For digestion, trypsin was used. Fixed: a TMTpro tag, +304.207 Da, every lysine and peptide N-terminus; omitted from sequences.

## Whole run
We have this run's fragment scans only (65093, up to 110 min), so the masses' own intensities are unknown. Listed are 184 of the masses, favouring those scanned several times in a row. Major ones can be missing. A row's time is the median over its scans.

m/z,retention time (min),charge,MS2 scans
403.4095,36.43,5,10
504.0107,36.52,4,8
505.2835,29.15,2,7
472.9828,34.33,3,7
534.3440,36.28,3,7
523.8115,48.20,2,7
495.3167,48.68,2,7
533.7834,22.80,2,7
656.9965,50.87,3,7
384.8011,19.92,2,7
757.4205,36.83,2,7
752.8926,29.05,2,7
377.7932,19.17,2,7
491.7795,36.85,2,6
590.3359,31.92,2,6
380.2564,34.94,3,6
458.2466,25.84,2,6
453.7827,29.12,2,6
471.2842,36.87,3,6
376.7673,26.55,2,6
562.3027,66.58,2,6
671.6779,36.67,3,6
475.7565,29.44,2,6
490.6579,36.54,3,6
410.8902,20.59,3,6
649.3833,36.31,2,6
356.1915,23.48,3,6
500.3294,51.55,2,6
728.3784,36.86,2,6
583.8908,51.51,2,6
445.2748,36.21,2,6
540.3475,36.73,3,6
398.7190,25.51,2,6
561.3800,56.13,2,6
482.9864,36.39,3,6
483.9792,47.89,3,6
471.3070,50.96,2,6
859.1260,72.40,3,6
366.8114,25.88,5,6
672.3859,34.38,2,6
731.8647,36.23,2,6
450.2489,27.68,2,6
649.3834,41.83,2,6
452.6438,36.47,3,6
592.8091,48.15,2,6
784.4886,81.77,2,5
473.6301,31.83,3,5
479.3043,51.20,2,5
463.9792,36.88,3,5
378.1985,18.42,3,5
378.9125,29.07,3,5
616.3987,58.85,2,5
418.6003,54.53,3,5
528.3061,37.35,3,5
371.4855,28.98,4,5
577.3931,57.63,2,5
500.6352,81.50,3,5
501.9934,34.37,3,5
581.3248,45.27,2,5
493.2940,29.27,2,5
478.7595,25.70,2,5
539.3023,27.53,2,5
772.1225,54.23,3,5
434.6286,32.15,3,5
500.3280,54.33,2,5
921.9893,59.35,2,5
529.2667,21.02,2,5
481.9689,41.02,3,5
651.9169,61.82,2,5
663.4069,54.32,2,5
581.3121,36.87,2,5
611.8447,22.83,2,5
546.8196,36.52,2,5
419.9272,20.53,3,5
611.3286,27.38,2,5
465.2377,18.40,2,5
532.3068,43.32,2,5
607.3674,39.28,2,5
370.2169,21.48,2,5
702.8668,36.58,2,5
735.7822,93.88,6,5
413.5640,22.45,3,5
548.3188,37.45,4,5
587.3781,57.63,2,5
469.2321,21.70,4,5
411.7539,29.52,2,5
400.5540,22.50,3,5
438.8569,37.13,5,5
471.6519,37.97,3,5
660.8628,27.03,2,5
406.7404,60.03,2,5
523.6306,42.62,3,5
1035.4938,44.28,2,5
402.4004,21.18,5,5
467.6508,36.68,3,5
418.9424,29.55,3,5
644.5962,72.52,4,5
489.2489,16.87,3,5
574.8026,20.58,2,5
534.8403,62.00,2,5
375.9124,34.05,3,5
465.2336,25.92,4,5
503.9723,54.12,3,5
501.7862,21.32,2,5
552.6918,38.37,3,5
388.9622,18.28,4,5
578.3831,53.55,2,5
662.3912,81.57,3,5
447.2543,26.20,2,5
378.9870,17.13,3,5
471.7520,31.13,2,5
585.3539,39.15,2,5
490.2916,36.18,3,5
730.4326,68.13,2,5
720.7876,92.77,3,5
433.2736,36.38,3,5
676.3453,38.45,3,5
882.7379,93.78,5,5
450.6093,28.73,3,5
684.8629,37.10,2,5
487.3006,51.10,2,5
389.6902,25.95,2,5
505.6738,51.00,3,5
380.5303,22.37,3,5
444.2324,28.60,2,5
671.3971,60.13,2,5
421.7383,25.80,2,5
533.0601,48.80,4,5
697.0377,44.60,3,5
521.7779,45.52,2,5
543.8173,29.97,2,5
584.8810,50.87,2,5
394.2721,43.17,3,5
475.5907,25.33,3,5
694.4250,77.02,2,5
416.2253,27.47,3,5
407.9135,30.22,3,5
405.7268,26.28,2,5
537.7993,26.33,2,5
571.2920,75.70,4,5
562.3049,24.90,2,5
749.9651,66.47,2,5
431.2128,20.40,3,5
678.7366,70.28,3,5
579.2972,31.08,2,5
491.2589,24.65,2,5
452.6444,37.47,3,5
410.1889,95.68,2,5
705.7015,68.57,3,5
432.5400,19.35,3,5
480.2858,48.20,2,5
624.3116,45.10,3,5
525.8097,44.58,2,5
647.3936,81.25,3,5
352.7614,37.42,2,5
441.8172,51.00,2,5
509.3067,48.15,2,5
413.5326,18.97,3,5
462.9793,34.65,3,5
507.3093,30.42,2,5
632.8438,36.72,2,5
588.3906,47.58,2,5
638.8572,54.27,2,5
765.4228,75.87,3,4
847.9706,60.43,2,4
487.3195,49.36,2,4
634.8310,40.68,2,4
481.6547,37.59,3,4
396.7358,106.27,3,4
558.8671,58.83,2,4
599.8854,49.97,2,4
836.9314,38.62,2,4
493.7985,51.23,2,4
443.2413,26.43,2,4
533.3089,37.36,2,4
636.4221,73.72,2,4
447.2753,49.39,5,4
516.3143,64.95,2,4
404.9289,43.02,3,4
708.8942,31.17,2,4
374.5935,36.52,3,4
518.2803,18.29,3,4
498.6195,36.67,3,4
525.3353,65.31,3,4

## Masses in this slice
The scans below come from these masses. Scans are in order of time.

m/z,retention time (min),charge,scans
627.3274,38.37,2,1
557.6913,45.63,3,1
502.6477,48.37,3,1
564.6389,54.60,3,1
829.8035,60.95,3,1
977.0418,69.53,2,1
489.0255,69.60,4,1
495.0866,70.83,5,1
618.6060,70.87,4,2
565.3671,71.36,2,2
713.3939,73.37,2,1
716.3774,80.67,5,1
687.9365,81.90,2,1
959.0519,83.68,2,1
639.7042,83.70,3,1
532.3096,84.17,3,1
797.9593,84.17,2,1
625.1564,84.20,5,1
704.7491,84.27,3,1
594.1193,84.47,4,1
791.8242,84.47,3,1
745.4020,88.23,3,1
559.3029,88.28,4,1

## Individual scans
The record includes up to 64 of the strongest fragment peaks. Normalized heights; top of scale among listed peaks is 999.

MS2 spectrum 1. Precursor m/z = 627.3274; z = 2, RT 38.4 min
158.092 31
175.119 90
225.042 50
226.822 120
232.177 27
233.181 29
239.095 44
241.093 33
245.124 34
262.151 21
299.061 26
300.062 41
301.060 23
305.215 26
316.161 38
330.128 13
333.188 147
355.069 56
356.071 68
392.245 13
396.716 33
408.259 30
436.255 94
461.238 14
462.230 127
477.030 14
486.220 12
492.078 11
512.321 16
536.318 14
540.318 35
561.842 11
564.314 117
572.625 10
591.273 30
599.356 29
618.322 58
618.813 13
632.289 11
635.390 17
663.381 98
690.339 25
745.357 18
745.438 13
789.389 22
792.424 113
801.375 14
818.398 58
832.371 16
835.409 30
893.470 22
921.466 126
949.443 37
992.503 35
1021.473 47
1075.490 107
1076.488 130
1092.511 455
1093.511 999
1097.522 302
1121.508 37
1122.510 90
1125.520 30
Assignment: MQVEEASR
Conf.: 0.99
Ion assignments:
y1: 175.119
y2: 262.151
y3: 333.188
y4: 462.230
y5: 591.273
y6: 690.339
y7: 818.398
b1: 436.255
b2: 564.314
b3: 663.381
b4: 792.424
b5: 921.466
b6: 992.503
y1-NH3: 158.092
y2-NH3: 245.124
y3-NH3: 316.161
y7-NH3: 801.375
a1: 408.259
a2: 536.318
a3: 635.390
a5: 893.470
precursor-H2O^2+: 618.322
precursor-NH3^2+: 618.813
EEA internal: 330.128
QVEE internal: 486.220
whole tag: 305.215

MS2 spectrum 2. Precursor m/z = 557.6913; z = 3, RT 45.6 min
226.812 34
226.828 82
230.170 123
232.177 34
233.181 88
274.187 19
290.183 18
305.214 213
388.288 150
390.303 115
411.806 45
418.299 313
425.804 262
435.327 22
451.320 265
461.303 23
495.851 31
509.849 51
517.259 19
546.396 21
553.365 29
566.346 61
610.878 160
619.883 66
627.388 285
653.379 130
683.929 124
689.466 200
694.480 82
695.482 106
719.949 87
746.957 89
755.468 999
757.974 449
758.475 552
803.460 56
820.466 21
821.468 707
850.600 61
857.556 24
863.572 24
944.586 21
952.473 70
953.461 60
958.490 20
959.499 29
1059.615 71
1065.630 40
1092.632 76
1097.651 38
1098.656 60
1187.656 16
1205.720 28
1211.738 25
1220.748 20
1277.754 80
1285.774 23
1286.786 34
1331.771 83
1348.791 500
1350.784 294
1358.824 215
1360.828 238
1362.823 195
Assignment: IKPASDK
Conf.: 0.98
Ion assignments:
y1: 451.320
y2: 566.346
y3: 653.379
y5: 821.468
y6^2+: 627.388
b1: 418.299
b2: 850.600
b2^2+: 425.804
b4^2+: 509.849
b5^2+: 553.365
b6: 1220.748
b6^2+: 610.878
y5-H2O: 803.460
a1: 390.303
whole tag: 305.214

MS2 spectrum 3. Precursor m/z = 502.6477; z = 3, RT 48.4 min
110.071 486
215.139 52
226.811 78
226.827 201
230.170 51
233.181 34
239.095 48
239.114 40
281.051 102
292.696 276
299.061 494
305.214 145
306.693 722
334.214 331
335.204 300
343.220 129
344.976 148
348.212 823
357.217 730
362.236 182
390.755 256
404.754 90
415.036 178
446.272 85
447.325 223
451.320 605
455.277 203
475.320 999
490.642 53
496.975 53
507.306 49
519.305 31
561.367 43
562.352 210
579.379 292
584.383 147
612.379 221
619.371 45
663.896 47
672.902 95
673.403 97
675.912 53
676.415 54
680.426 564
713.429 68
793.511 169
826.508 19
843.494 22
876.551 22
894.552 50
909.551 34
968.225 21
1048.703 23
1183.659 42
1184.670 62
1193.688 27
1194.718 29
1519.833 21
Assignment: GLHTLTQK
Conf.: 0.99
Ion assignments:
y1: 451.320
y2: 579.379
y3: 680.426
y4: 793.511
y5: 894.552
b1: 362.236
b2: 475.320
b3: 612.379
b3^2+: 306.693
b4: 713.429
b4^2+: 357.217
b5: 826.508
y2-H2O: 561.367
y2-NH3: 562.352
y5-H2O: 876.551
y6-H2O^2+: 507.306
b4-H2O^2+: 348.212
b5-H2O^2+: 404.754
b6-H2O: 909.551
b6-H2O^2+: 455.277
b7-H2O^2+: 519.305
a2: 447.325
a3: 584.383
precursor-NH3^3+: 496.975
TL internal: 215.139
HT internal: 239.114
H immonium: 110.071
whole tag: 305.214

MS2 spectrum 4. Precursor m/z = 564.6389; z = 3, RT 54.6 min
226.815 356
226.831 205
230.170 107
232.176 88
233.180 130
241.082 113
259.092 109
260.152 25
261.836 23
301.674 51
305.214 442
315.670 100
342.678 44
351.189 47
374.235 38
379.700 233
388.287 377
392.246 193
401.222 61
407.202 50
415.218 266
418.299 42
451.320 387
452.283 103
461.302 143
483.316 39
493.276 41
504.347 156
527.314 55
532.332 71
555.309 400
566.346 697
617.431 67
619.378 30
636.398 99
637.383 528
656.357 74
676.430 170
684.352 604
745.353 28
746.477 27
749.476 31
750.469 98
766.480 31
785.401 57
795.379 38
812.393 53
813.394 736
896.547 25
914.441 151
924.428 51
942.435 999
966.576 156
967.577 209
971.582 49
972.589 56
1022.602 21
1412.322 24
Assignment: SYEEELAKD
Conf.: 0.99
Ion assignments:
y2: 566.346
y3: 637.383
y4: 750.469
b1: 392.246
b2: 555.309
b3: 684.352
b4: 813.394
b5: 942.435
y3-H2O: 619.378
b4-H2O: 795.379
b5-H2O: 924.428
a2: 527.314
a3: 656.357
a4: 785.401
a5: 914.441
EE-H2O internal: 241.082
EE internal: 259.092
AK internal: 504.347
LAK internal: 617.431
ELAK internal: 746.477
whole tag: 305.214

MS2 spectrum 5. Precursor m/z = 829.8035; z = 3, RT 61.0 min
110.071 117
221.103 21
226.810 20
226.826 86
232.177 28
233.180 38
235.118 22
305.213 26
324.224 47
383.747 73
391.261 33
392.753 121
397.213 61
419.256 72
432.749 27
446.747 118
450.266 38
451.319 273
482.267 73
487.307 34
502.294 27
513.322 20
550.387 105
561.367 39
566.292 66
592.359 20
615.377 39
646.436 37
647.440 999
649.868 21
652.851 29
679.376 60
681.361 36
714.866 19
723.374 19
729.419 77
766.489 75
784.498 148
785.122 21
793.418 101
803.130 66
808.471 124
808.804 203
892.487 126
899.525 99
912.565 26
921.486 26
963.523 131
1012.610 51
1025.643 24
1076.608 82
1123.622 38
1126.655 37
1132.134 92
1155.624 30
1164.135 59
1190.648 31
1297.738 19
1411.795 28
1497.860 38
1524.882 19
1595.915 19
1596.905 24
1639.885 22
Assignment: NM(ox)INVALNNGTLQHPVK
Conf.: 0.99
Ion assignments:
y1: 451.319
y2: 550.387
y3: 647.440
y3^2+: 324.224
y4: 784.498
y4^2+: 392.753
y5: 912.565
y6: 1025.643
y6^2+: 513.322
y8^2+: 592.359
y10: 1411.795
y11: 1524.882
y12: 1595.915
b1: 419.256
b2: 566.292
b3: 679.376
b4: 793.418
b5: 892.487
b6: 963.523
b7: 1076.608
b8: 1190.648
y4-H2O: 766.489
b2-CH4SO: 502.294
b3-CH4SO: 615.377
b4-CH4SO: 729.419
b6-CH4SO: 899.525
b7-CH4SO: 1012.610
b8-CH4SO: 1126.655
a1: 391.261
precursor-CH4SO^3+: 808.471
HP internal: 235.118
H immonium: 110.071
whole tag: 305.213
precursor-CH4SO^3+ isotope: 808.804
y12 isotope: 1596.905

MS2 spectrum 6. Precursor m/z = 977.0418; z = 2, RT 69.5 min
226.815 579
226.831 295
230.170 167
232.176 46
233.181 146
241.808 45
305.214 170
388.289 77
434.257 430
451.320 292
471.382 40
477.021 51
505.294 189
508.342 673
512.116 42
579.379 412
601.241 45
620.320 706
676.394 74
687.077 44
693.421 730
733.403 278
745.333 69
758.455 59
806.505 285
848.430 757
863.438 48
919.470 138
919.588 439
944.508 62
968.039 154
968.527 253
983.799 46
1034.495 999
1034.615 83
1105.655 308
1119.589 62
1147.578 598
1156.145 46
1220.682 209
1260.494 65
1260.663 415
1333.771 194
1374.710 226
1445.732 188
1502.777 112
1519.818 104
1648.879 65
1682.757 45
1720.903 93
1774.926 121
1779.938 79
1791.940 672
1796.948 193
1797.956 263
Assignment: EADIDADLINAGK
Conf.: 0.99
Ion assignments:
y1: 451.320
y2: 508.342
y3: 579.379
y4: 693.421
y5: 806.505
y6: 919.588
y7: 1034.615
y8: 1105.655
y9: 1220.682
y10: 1333.771
y12: 1519.818
b1: 434.257
b2: 505.294
b3: 620.320
b4: 733.403
b5: 848.430
b6: 919.470
b7: 1034.495
b8: 1147.578
b9: 1260.663
b10: 1374.710
b11: 1445.732
b12: 1502.777
y4-NH3: 676.394
a8: 1119.589
precursor-H2O^2+: 968.039
precursor-NH3^2+: 968.527
whole tag: 305.214

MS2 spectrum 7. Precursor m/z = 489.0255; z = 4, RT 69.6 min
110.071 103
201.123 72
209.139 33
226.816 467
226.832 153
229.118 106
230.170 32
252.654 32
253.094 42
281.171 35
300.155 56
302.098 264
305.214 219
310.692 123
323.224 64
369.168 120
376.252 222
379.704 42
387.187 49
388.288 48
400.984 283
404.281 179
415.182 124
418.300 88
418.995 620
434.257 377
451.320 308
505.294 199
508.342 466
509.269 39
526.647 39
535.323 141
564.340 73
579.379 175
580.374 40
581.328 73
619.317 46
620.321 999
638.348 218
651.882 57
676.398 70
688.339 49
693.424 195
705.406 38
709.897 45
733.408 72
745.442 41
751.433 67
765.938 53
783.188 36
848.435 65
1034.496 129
The same neutral mass as scan 6, at another charge and at about the same time. Shared peaks include scan 6's b3, b4, b5, b7, y1, y2, y3 and y4.
Assignment: EADIDADLINAGK
Conf.: 0.99
Ion assignments:
y1: 451.320
y2: 508.342
y3: 579.379
y4: 693.424
b1: 434.257
b2: 505.294
b3: 620.321
b4: 733.408
b5: 848.435
b7: 1034.496
y4-NH3: 676.398
a4: 705.406
ADI internal: 300.155
DAD internal: 302.098
ADID internal: 415.182
whole tag: 305.214

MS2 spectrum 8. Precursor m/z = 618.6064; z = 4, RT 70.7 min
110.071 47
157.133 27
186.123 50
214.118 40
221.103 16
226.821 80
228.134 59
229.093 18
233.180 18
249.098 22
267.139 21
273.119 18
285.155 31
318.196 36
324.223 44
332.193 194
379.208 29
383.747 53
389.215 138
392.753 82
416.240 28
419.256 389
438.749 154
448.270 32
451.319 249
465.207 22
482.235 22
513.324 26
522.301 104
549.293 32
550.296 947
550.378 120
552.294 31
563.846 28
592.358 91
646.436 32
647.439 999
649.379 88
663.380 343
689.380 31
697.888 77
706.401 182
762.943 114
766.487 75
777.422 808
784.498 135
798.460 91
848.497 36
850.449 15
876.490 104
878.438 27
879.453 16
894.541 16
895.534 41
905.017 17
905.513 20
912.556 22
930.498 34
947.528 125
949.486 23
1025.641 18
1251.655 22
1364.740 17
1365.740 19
Against scan 5, this peptide measures about 15.99 Da lighter. Recurring here: scan 5's y3, y3^2+, y4, y4^2+, y5, y6, y6^2+ and y8^2+. Moved by the same mass: that scan's b2 to 550.296, b3 to 663.380, b4 to 777.422, b5 to 876.490, b6 to 947.528.
Assignment: NMINVALNNGTLQHPVK
Conf.: 0.99
Ion assignments:
y1: 451.319
y3: 647.439
y3^2+: 324.223
y4: 784.498
y4^2+: 392.753
y5: 912.556
y6: 1025.641
y6^2+: 513.324
y7^2+: 563.846
y8^2+: 592.358
y9^2+: 649.379
y10^2+: 706.401
y11^2+: 762.943
y12^2+: 798.460
y14^2+: 905.017
b1: 419.256
b2: 550.296
b3: 663.380
b4: 777.422
b5: 876.490
b6: 947.528
y4-H2O: 766.487
y5-NH3: 895.534
y5-NH3^2+: 448.270
y10-NH3^2+: 697.888
b6-NH3: 930.498
a2: 522.301
a5: 848.497
NV-CO internal: 186.123
NV internal: 214.118
IN internal: 228.134
NN internal: 229.093
NGT internal: 273.119
NVA internal: 285.155
LQH internal: 379.208
H immonium: 110.071
y14^2+ isotope: 905.513

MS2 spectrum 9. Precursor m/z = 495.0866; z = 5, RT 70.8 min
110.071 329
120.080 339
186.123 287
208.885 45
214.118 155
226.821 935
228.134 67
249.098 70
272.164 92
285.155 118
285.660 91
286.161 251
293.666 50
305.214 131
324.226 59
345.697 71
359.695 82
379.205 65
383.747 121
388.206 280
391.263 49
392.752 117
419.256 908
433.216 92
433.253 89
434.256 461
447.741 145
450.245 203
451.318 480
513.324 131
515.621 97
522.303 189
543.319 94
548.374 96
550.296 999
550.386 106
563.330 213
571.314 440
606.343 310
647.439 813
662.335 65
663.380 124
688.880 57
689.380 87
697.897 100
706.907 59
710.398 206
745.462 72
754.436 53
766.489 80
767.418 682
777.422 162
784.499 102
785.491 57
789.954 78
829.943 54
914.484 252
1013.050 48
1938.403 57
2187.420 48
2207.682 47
The same neutral mass as scan 8, in a different charge state and at about the same time. Recurring here: scan 8's b3, b4, y1, y3, y3^2+, y4, y4^2+ and y6^2+.
Assignment: NMINVALNNGTLQHPVK
Conf.: 0.99
Ion assignments:
y1: 451.318
y2: 550.386
y3: 647.439
y3^2+: 324.226
y4: 784.499
y4^2+: 392.752
y6^2+: 513.324
y9^3+: 433.253
b1: 419.256
b2: 550.296
b3: 663.380
b4: 777.422
y4-H2O: 766.489
y11-NH3^2+: 754.436
y12-NH3^2+: 789.954
a1: 391.263
a2: 522.303
NV-CO internal: 186.123
NV internal: 214.118
IN internal: 228.134
NVA internal: 285.155
LQH internal: 379.205
H immonium: 110.071
whole tag: 305.214
Probably mixed in: EHFGFIFQR [z=3] - y3 450.245, y4 563.330, b2 571.314, y5 710.398, y6 767.418, y7 914.484

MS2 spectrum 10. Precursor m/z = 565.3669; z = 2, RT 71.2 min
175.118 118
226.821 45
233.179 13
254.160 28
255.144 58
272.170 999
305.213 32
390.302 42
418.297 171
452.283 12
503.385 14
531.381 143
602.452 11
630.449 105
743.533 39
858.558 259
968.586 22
Assignment: LIVIDPR
Conf.: 0.99
Ion assignments:
y1: 175.118
y2: 272.170
b1: 418.297
b2: 531.381
b3: 630.449
b4: 743.533
b5: 858.558
y2-H2O: 254.160
y2-NH3: 255.144
a1: 390.302
a2: 503.385
a3: 602.452
whole tag: 305.213

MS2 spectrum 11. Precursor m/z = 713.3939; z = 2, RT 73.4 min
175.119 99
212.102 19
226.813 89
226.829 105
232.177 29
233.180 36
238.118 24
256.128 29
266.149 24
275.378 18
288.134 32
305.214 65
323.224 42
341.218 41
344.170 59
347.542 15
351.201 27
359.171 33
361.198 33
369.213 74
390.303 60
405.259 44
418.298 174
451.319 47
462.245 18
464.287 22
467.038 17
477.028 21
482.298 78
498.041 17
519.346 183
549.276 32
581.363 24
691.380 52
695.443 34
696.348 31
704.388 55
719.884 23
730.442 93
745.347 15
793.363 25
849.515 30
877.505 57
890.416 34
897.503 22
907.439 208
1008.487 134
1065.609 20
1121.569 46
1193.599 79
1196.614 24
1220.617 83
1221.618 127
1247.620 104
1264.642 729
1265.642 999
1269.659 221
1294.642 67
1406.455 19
Assignment: LTPNFSTWR
Conf.: 0.99
Ion assignments:
y1: 175.119
y2: 361.198
y3: 462.245
y4: 549.276
y5: 696.348
y7: 907.439
y8: 1008.487
b1: 418.298
b2: 519.346
b4: 730.442
b5: 877.505
y2-NH3: 344.170
y6-NH3: 793.363
y7-NH3: 890.416
a1: 390.303
a5: 849.515
precursor-H2O^2+: 704.388
PNF internal: 359.171
whole tag: 305.214

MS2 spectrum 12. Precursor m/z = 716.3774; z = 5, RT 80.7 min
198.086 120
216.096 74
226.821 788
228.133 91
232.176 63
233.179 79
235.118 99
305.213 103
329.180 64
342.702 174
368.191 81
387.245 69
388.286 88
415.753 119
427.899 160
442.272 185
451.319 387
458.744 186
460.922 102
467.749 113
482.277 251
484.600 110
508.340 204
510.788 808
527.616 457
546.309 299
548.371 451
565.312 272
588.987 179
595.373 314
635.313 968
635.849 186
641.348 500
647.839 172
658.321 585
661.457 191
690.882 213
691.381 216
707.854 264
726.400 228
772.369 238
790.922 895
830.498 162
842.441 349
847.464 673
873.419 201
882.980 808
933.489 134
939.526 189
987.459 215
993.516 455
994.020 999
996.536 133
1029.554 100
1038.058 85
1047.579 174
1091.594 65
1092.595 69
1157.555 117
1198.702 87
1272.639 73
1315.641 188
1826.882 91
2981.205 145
Assignment: HIEYSLPHVAELALGGTAVGTGLNTHPEYAR
Conf.: 0.99
Ion assignments:
y5: 635.313
y6: 772.369
y7: 873.419
y8: 987.459
y10: 1157.555
y12: 1315.641
y12^2+: 658.321
y13^2+: 707.854
b1: 442.272
b3^2+: 342.702
b4: 847.464
b5^2+: 467.749
b6: 1047.579
b8^2+: 641.348
b8^3+: 427.899
b9^2+: 690.882
b9^3+: 460.922
b10^2+: 726.400
b10^3+: 484.600
b11^2+: 790.922
b11^3+: 527.616
b12^3+: 565.312
b13^2+: 882.980
b13^3+: 588.987
b14^2+: 939.526
b16^2+: 996.536
b5-H2O^2+: 458.744
b6-H2O: 1029.554
b17-H2O^2+: 1038.058
NT-H2O internal: 198.086
NT internal: 216.096
LN internal: 228.133
PH internal: 235.118
LNT internal: 329.180
whole tag: 305.213
b9^2+ isotope: 691.381

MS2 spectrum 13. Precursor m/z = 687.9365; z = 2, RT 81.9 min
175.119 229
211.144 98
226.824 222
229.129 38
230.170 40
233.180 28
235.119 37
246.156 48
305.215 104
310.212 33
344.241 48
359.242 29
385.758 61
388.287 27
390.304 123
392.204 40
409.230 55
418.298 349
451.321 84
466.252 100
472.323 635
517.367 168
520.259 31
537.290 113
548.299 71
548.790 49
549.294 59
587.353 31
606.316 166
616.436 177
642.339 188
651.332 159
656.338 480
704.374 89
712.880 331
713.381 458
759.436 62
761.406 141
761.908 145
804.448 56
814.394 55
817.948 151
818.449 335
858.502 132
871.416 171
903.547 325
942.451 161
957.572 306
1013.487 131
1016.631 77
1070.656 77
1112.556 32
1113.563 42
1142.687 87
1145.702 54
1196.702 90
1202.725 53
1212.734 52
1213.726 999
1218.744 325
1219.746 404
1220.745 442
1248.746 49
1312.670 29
Assignment: IVVATDLLAR
Conf.: 0.99
Ion assignments:
y1: 175.119
y2: 246.156
y3: 359.242
y4: 472.323
y5: 587.353
y7: 759.436
y8: 858.502
y9: 957.572
b1: 418.298
b2: 517.367
b3: 616.436
b6: 903.547
b7: 1016.631
y2-NH3: 229.129
a1: 390.304
whole tag: 305.215

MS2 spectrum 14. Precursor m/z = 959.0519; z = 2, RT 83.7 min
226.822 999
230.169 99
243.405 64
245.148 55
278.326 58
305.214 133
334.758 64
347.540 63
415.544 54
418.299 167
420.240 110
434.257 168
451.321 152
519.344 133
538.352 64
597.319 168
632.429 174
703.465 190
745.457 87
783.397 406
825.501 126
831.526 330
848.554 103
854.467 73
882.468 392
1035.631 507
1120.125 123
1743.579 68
Assignment: EYWVPISSLSK
Conf.: 0.99
Ion assignments:
y1: 451.321
y2: 538.352
y5: 825.501
y7: 1035.631
b1: 434.257
b2: 597.319
b3: 783.397
b4: 882.468
a4: 854.467
whole tag: 305.214

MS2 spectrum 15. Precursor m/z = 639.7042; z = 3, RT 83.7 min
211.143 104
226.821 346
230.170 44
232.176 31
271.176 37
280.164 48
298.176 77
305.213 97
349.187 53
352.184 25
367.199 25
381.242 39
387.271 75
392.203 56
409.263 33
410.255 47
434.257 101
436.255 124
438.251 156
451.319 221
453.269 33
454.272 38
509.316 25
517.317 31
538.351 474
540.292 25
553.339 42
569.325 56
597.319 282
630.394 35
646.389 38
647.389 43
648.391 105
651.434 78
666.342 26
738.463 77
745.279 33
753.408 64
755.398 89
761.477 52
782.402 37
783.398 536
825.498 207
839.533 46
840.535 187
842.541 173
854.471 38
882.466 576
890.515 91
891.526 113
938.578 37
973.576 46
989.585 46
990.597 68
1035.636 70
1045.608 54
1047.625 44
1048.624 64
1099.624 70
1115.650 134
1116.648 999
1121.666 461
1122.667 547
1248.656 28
Same neutral mass as scan 14, in a different charge state and at about the same time. Recurring here: scan 14's b1, b2, b3, b4, y1, y2, y5 and y7.
Assignment: EYWVPISSLSK
Conf.: 0.99
Ion assignments:
y1: 451.319
y2: 538.351
y3: 651.434
y4: 738.463
y5: 825.498
y6: 938.578
y7: 1035.636
b1: 434.257
b2: 597.319
b3: 783.398
b4: 882.466
y7-H2O^2+: 509.316
b8-H2O: 1248.656
a2: 569.325
a3: 755.398
a4: 854.471
PIS-H2O internal: 280.164
PIS internal: 298.176
whole tag: 305.213

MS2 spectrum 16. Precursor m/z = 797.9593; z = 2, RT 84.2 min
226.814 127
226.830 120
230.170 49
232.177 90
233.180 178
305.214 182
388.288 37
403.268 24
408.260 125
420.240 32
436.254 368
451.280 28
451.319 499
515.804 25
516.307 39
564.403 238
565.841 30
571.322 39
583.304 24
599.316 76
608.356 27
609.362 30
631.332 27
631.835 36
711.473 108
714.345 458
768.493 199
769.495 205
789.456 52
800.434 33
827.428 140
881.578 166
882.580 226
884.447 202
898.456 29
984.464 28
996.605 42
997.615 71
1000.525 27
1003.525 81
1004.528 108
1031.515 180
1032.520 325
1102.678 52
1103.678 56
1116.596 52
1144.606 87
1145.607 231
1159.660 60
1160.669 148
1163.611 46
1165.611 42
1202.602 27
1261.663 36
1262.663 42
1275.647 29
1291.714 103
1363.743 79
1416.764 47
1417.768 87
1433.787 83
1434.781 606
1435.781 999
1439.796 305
Assignment: MYDLGFIK
Conf.: 0.99
Ion assignments:
y1: 451.319
y2: 564.403
y3: 711.473
y4: 768.493
y5: 881.578
y6: 996.605
y7: 1159.660
b1: 436.254
b2: 599.316
b3: 714.345
b4: 827.428
b5: 884.447
b6: 1031.515
b7: 1144.606
a1: 408.260
a2: 571.322
a6: 1003.525
whole tag: 305.214

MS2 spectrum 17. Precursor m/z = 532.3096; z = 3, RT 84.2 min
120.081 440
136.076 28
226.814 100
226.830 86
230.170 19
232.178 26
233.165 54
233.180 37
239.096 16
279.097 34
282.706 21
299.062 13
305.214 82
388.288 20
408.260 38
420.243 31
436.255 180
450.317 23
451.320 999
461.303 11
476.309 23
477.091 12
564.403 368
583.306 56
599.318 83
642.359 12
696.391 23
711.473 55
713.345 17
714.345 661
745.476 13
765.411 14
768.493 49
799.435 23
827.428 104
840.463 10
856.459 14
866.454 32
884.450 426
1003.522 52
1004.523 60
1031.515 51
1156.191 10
Same neutral mass as scan 16, in a different charge state and at about the same time. Shared peaks include that scan's b3, b4, b5, b6, y1, y2, y3 and y4.
Assignment: MYDLGFIK
Conf.: 0.99
Ion assignments:
y1: 451.320
y2: 564.403
y2^2+: 282.706
y3: 711.473
y4: 768.493
b1: 436.255
b2: 599.318
b3: 714.345
b4: 827.428
b5: 884.450
b6: 1031.515
a1: 408.260
a4: 799.435
a5: 856.459
a6: 1003.522
YD internal: 279.097
F immonium: 120.081
Y immonium: 136.076
whole tag: 305.214
a6 isotope: 1004.523

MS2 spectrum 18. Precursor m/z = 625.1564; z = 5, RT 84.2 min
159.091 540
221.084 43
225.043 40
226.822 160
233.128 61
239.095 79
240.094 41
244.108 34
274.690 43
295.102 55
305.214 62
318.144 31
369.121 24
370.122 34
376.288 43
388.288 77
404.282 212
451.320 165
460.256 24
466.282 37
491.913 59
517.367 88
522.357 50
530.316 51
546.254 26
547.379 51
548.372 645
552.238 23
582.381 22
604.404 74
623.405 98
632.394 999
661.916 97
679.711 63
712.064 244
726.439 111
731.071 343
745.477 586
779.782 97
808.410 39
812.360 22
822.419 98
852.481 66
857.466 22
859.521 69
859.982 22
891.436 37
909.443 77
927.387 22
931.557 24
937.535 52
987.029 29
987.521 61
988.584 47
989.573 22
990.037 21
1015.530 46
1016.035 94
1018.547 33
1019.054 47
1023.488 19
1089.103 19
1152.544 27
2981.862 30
Assignment: VLDIWGPYGLDHEDNKLPK
Conf.: 0.99
Ion assignments:
y1: 451.320
y2: 548.372
y2^2+: 274.690
y4^2+: 547.379
y5^2+: 604.404
y6^2+: 661.916
y7^2+: 726.439
y8^3+: 530.316
y9^2+: 852.481
y11^2+: 937.535
y12^3+: 679.711
y13^3+: 712.064
y14^3+: 731.071
b1: 404.282
b2: 517.367
b3: 632.394
b4: 745.477
b5: 931.557
b6: 988.584
a1: 376.288
WG internal: 244.108
GPY internal: 318.144
PYGLD internal: 546.254
W immonium: 159.091
whole tag: 305.214

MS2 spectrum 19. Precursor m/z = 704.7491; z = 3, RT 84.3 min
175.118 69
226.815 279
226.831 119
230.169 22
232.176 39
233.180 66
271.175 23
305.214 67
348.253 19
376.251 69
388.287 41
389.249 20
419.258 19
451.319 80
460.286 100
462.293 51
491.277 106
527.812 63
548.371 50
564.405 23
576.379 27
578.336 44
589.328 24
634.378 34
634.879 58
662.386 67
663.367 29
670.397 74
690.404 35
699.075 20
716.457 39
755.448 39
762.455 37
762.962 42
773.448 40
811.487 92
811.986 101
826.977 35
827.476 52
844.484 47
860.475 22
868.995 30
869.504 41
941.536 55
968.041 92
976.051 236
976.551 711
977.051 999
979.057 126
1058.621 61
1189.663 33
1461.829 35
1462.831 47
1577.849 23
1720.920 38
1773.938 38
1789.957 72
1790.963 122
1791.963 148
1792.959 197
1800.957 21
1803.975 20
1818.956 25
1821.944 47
Assignment: ADKMTLAALEATLR
Conf.: 0.99
Ion assignments:
y1: 175.118
y3: 389.249
y4: 460.286
y5: 589.328
y7: 773.448
y8: 844.484
y10: 1058.621
y11: 1189.663
y12^2+: 811.487
y13^2+: 868.995
b1: 376.251
b2: 491.277
b3^2+: 462.293
b4^2+: 527.812
b5^2+: 578.336
b6^2+: 634.879
b7^2+: 670.397
b9^2+: 762.455
b10^2+: 826.977
y2-NH3: 271.175
y13-NH3^2+: 860.475
a1: 348.253
precursor-NH3^3+: 699.075
whole tag: 305.214
b9^2+ isotope: 762.962
y12^2+ isotope: 811.986
b10^2+ isotope: 827.476
y13^2+ isotope: 869.504

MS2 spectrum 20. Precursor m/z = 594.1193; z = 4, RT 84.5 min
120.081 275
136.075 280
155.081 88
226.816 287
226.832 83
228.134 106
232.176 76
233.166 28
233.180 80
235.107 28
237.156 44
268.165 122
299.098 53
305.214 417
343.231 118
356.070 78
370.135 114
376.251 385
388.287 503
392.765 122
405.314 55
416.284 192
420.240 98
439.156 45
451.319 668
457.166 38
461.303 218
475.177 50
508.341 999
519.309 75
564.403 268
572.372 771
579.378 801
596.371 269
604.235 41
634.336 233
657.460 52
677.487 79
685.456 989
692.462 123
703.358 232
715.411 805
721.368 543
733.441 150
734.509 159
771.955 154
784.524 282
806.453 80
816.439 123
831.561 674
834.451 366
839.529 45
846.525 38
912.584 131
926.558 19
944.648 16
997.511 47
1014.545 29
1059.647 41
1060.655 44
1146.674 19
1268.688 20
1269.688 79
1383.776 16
Assignment: DVDSIYKIPGLLK
Conf.: 0.99
Ion assignments:
y1: 451.319
y2: 564.403
y3: 677.487
y4: 734.509
y5: 831.561
y5^2+: 416.284
y6: 944.648
b1: 420.240
b2: 519.309
b3: 634.336
b4: 721.368
b5: 834.451
b6: 997.511
b7^2+: 715.411
b8^2+: 771.955
b4-H2O: 703.358
b5-H2O: 816.439
a5: 806.453
IPG internal: 268.165
Y immonium: 136.075
whole tag: 305.214

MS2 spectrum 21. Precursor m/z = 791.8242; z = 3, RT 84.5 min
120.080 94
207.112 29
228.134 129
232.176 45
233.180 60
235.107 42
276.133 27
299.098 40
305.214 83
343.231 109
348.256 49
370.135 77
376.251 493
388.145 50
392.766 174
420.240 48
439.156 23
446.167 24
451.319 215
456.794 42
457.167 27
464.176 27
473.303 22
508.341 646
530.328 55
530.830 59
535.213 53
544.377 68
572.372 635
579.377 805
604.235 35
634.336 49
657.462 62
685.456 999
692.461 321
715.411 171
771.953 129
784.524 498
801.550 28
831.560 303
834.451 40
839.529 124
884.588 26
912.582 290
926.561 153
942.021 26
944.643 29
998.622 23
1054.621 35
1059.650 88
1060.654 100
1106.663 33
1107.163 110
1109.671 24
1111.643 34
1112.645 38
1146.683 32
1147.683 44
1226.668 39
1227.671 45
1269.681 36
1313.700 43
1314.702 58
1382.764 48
The same neutral mass as scan 20, at another charge and at about the same time. Recurring here: scan 20's b1, b3, b5, b7^2+, b8^2+, y1, y5 and y6.
Assignment: DVDSIYKIPGLLK
Conf.: 0.90
Ion assignments:
y1: 451.319
y5: 831.560
y6: 944.643
b1: 420.240
b3: 634.336
b5: 834.451
b7^2+: 715.411
b8^2+: 771.953
whole tag: 305.214

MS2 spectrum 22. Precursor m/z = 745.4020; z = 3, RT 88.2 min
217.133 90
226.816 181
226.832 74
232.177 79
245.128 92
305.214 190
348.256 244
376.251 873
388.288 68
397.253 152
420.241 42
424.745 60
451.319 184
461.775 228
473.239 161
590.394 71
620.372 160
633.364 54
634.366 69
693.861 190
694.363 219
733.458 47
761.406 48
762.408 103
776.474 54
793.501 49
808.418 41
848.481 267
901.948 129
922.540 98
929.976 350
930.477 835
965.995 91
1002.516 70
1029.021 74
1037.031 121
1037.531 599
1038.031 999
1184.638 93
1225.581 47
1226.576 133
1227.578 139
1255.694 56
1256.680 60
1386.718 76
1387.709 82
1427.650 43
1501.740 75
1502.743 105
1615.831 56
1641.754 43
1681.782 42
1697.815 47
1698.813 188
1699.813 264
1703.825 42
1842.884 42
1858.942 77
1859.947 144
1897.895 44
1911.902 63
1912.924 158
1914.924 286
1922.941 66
Assignment: APFLDMAFDEWRK
Conf.: 0.99
Ion assignments:
y1: 451.319
y3: 793.501
y3^2+: 397.253
y4: 922.540
y4^2+: 461.775
y6: 1184.638
y8: 1386.718
y8^2+: 693.861
y9: 1501.740
y12: 1858.942
y12^2+: 929.976
b1: 376.251
b3: 620.372
b4: 733.458
b5: 848.481
y2-NH3: 590.394
y3-NH3: 776.474
a1: 348.256
PFLD internal: 473.239
whole tag: 305.214
y8^2+ isotope: 694.363
y9 isotope: 1502.743
y12 isotope: 1859.947

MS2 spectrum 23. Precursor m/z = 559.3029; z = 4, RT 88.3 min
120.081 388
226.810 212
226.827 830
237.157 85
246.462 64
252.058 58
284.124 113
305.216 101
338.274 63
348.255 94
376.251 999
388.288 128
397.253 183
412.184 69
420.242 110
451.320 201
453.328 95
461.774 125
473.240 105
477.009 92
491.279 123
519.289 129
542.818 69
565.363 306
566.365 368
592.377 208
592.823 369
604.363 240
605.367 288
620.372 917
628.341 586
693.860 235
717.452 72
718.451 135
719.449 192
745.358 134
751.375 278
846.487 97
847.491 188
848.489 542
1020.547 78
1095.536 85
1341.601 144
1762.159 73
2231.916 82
Same neutral mass as scan 22, in a different charge state and at about the same time. Recurring here: that scan's b1, b3, b5, y1, y3^2+, y4^2+ and y8^2+.
Assignment: APFLDMAFDEWRK
Conf.: 0.99
Ion assignments:
y1: 451.320
y3^2+: 397.253
y4^2+: 461.774
y5^2+: 519.289
y6^2+: 592.823
y7^2+: 628.341
y8^2+: 693.860
y9^2+: 751.375
b1: 376.251
b3: 620.372
b5: 848.489
y5-NH3: 1020.547
a1: 348.255
a3: 592.377
PFLD internal: 473.240
F immonium: 120.081
whole tag: 305.216

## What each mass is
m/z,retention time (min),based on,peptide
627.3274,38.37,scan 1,MQVEEASR
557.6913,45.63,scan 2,IKPASDK
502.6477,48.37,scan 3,GLHTLTQK
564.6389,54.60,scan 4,SYEEELAKD
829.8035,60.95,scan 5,NM(ox)INVALNNGTLQHPVK
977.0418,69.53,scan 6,EADIDADLINAGK
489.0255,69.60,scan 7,EADIDADLINAGK
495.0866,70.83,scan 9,NMINVALNNGTLQHPVK
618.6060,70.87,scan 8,NMINVALNNGTLQHPVK
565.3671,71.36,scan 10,LIVIDPR
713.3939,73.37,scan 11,LTPNFSTWR
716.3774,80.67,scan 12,HIEYSLPHVAELALGGTAVGTGLNTHPEYAR
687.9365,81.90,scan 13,IVVATDLLAR
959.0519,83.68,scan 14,EYWVPISSLSK
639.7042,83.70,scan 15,EYWVPISSLSK
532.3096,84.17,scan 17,MYDLGFIK
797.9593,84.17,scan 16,MYDLGFIK
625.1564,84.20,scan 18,VLDIWGPYGLDHEDNKLPK
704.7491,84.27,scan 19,ADKMTLAALEATLR
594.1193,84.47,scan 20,DVDSIYKIPGLLK
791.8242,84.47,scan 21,DVDSIYKIPGLLK
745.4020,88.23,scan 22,APFLDMAFDEWRK
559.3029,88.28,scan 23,APFLDMAFDEWRK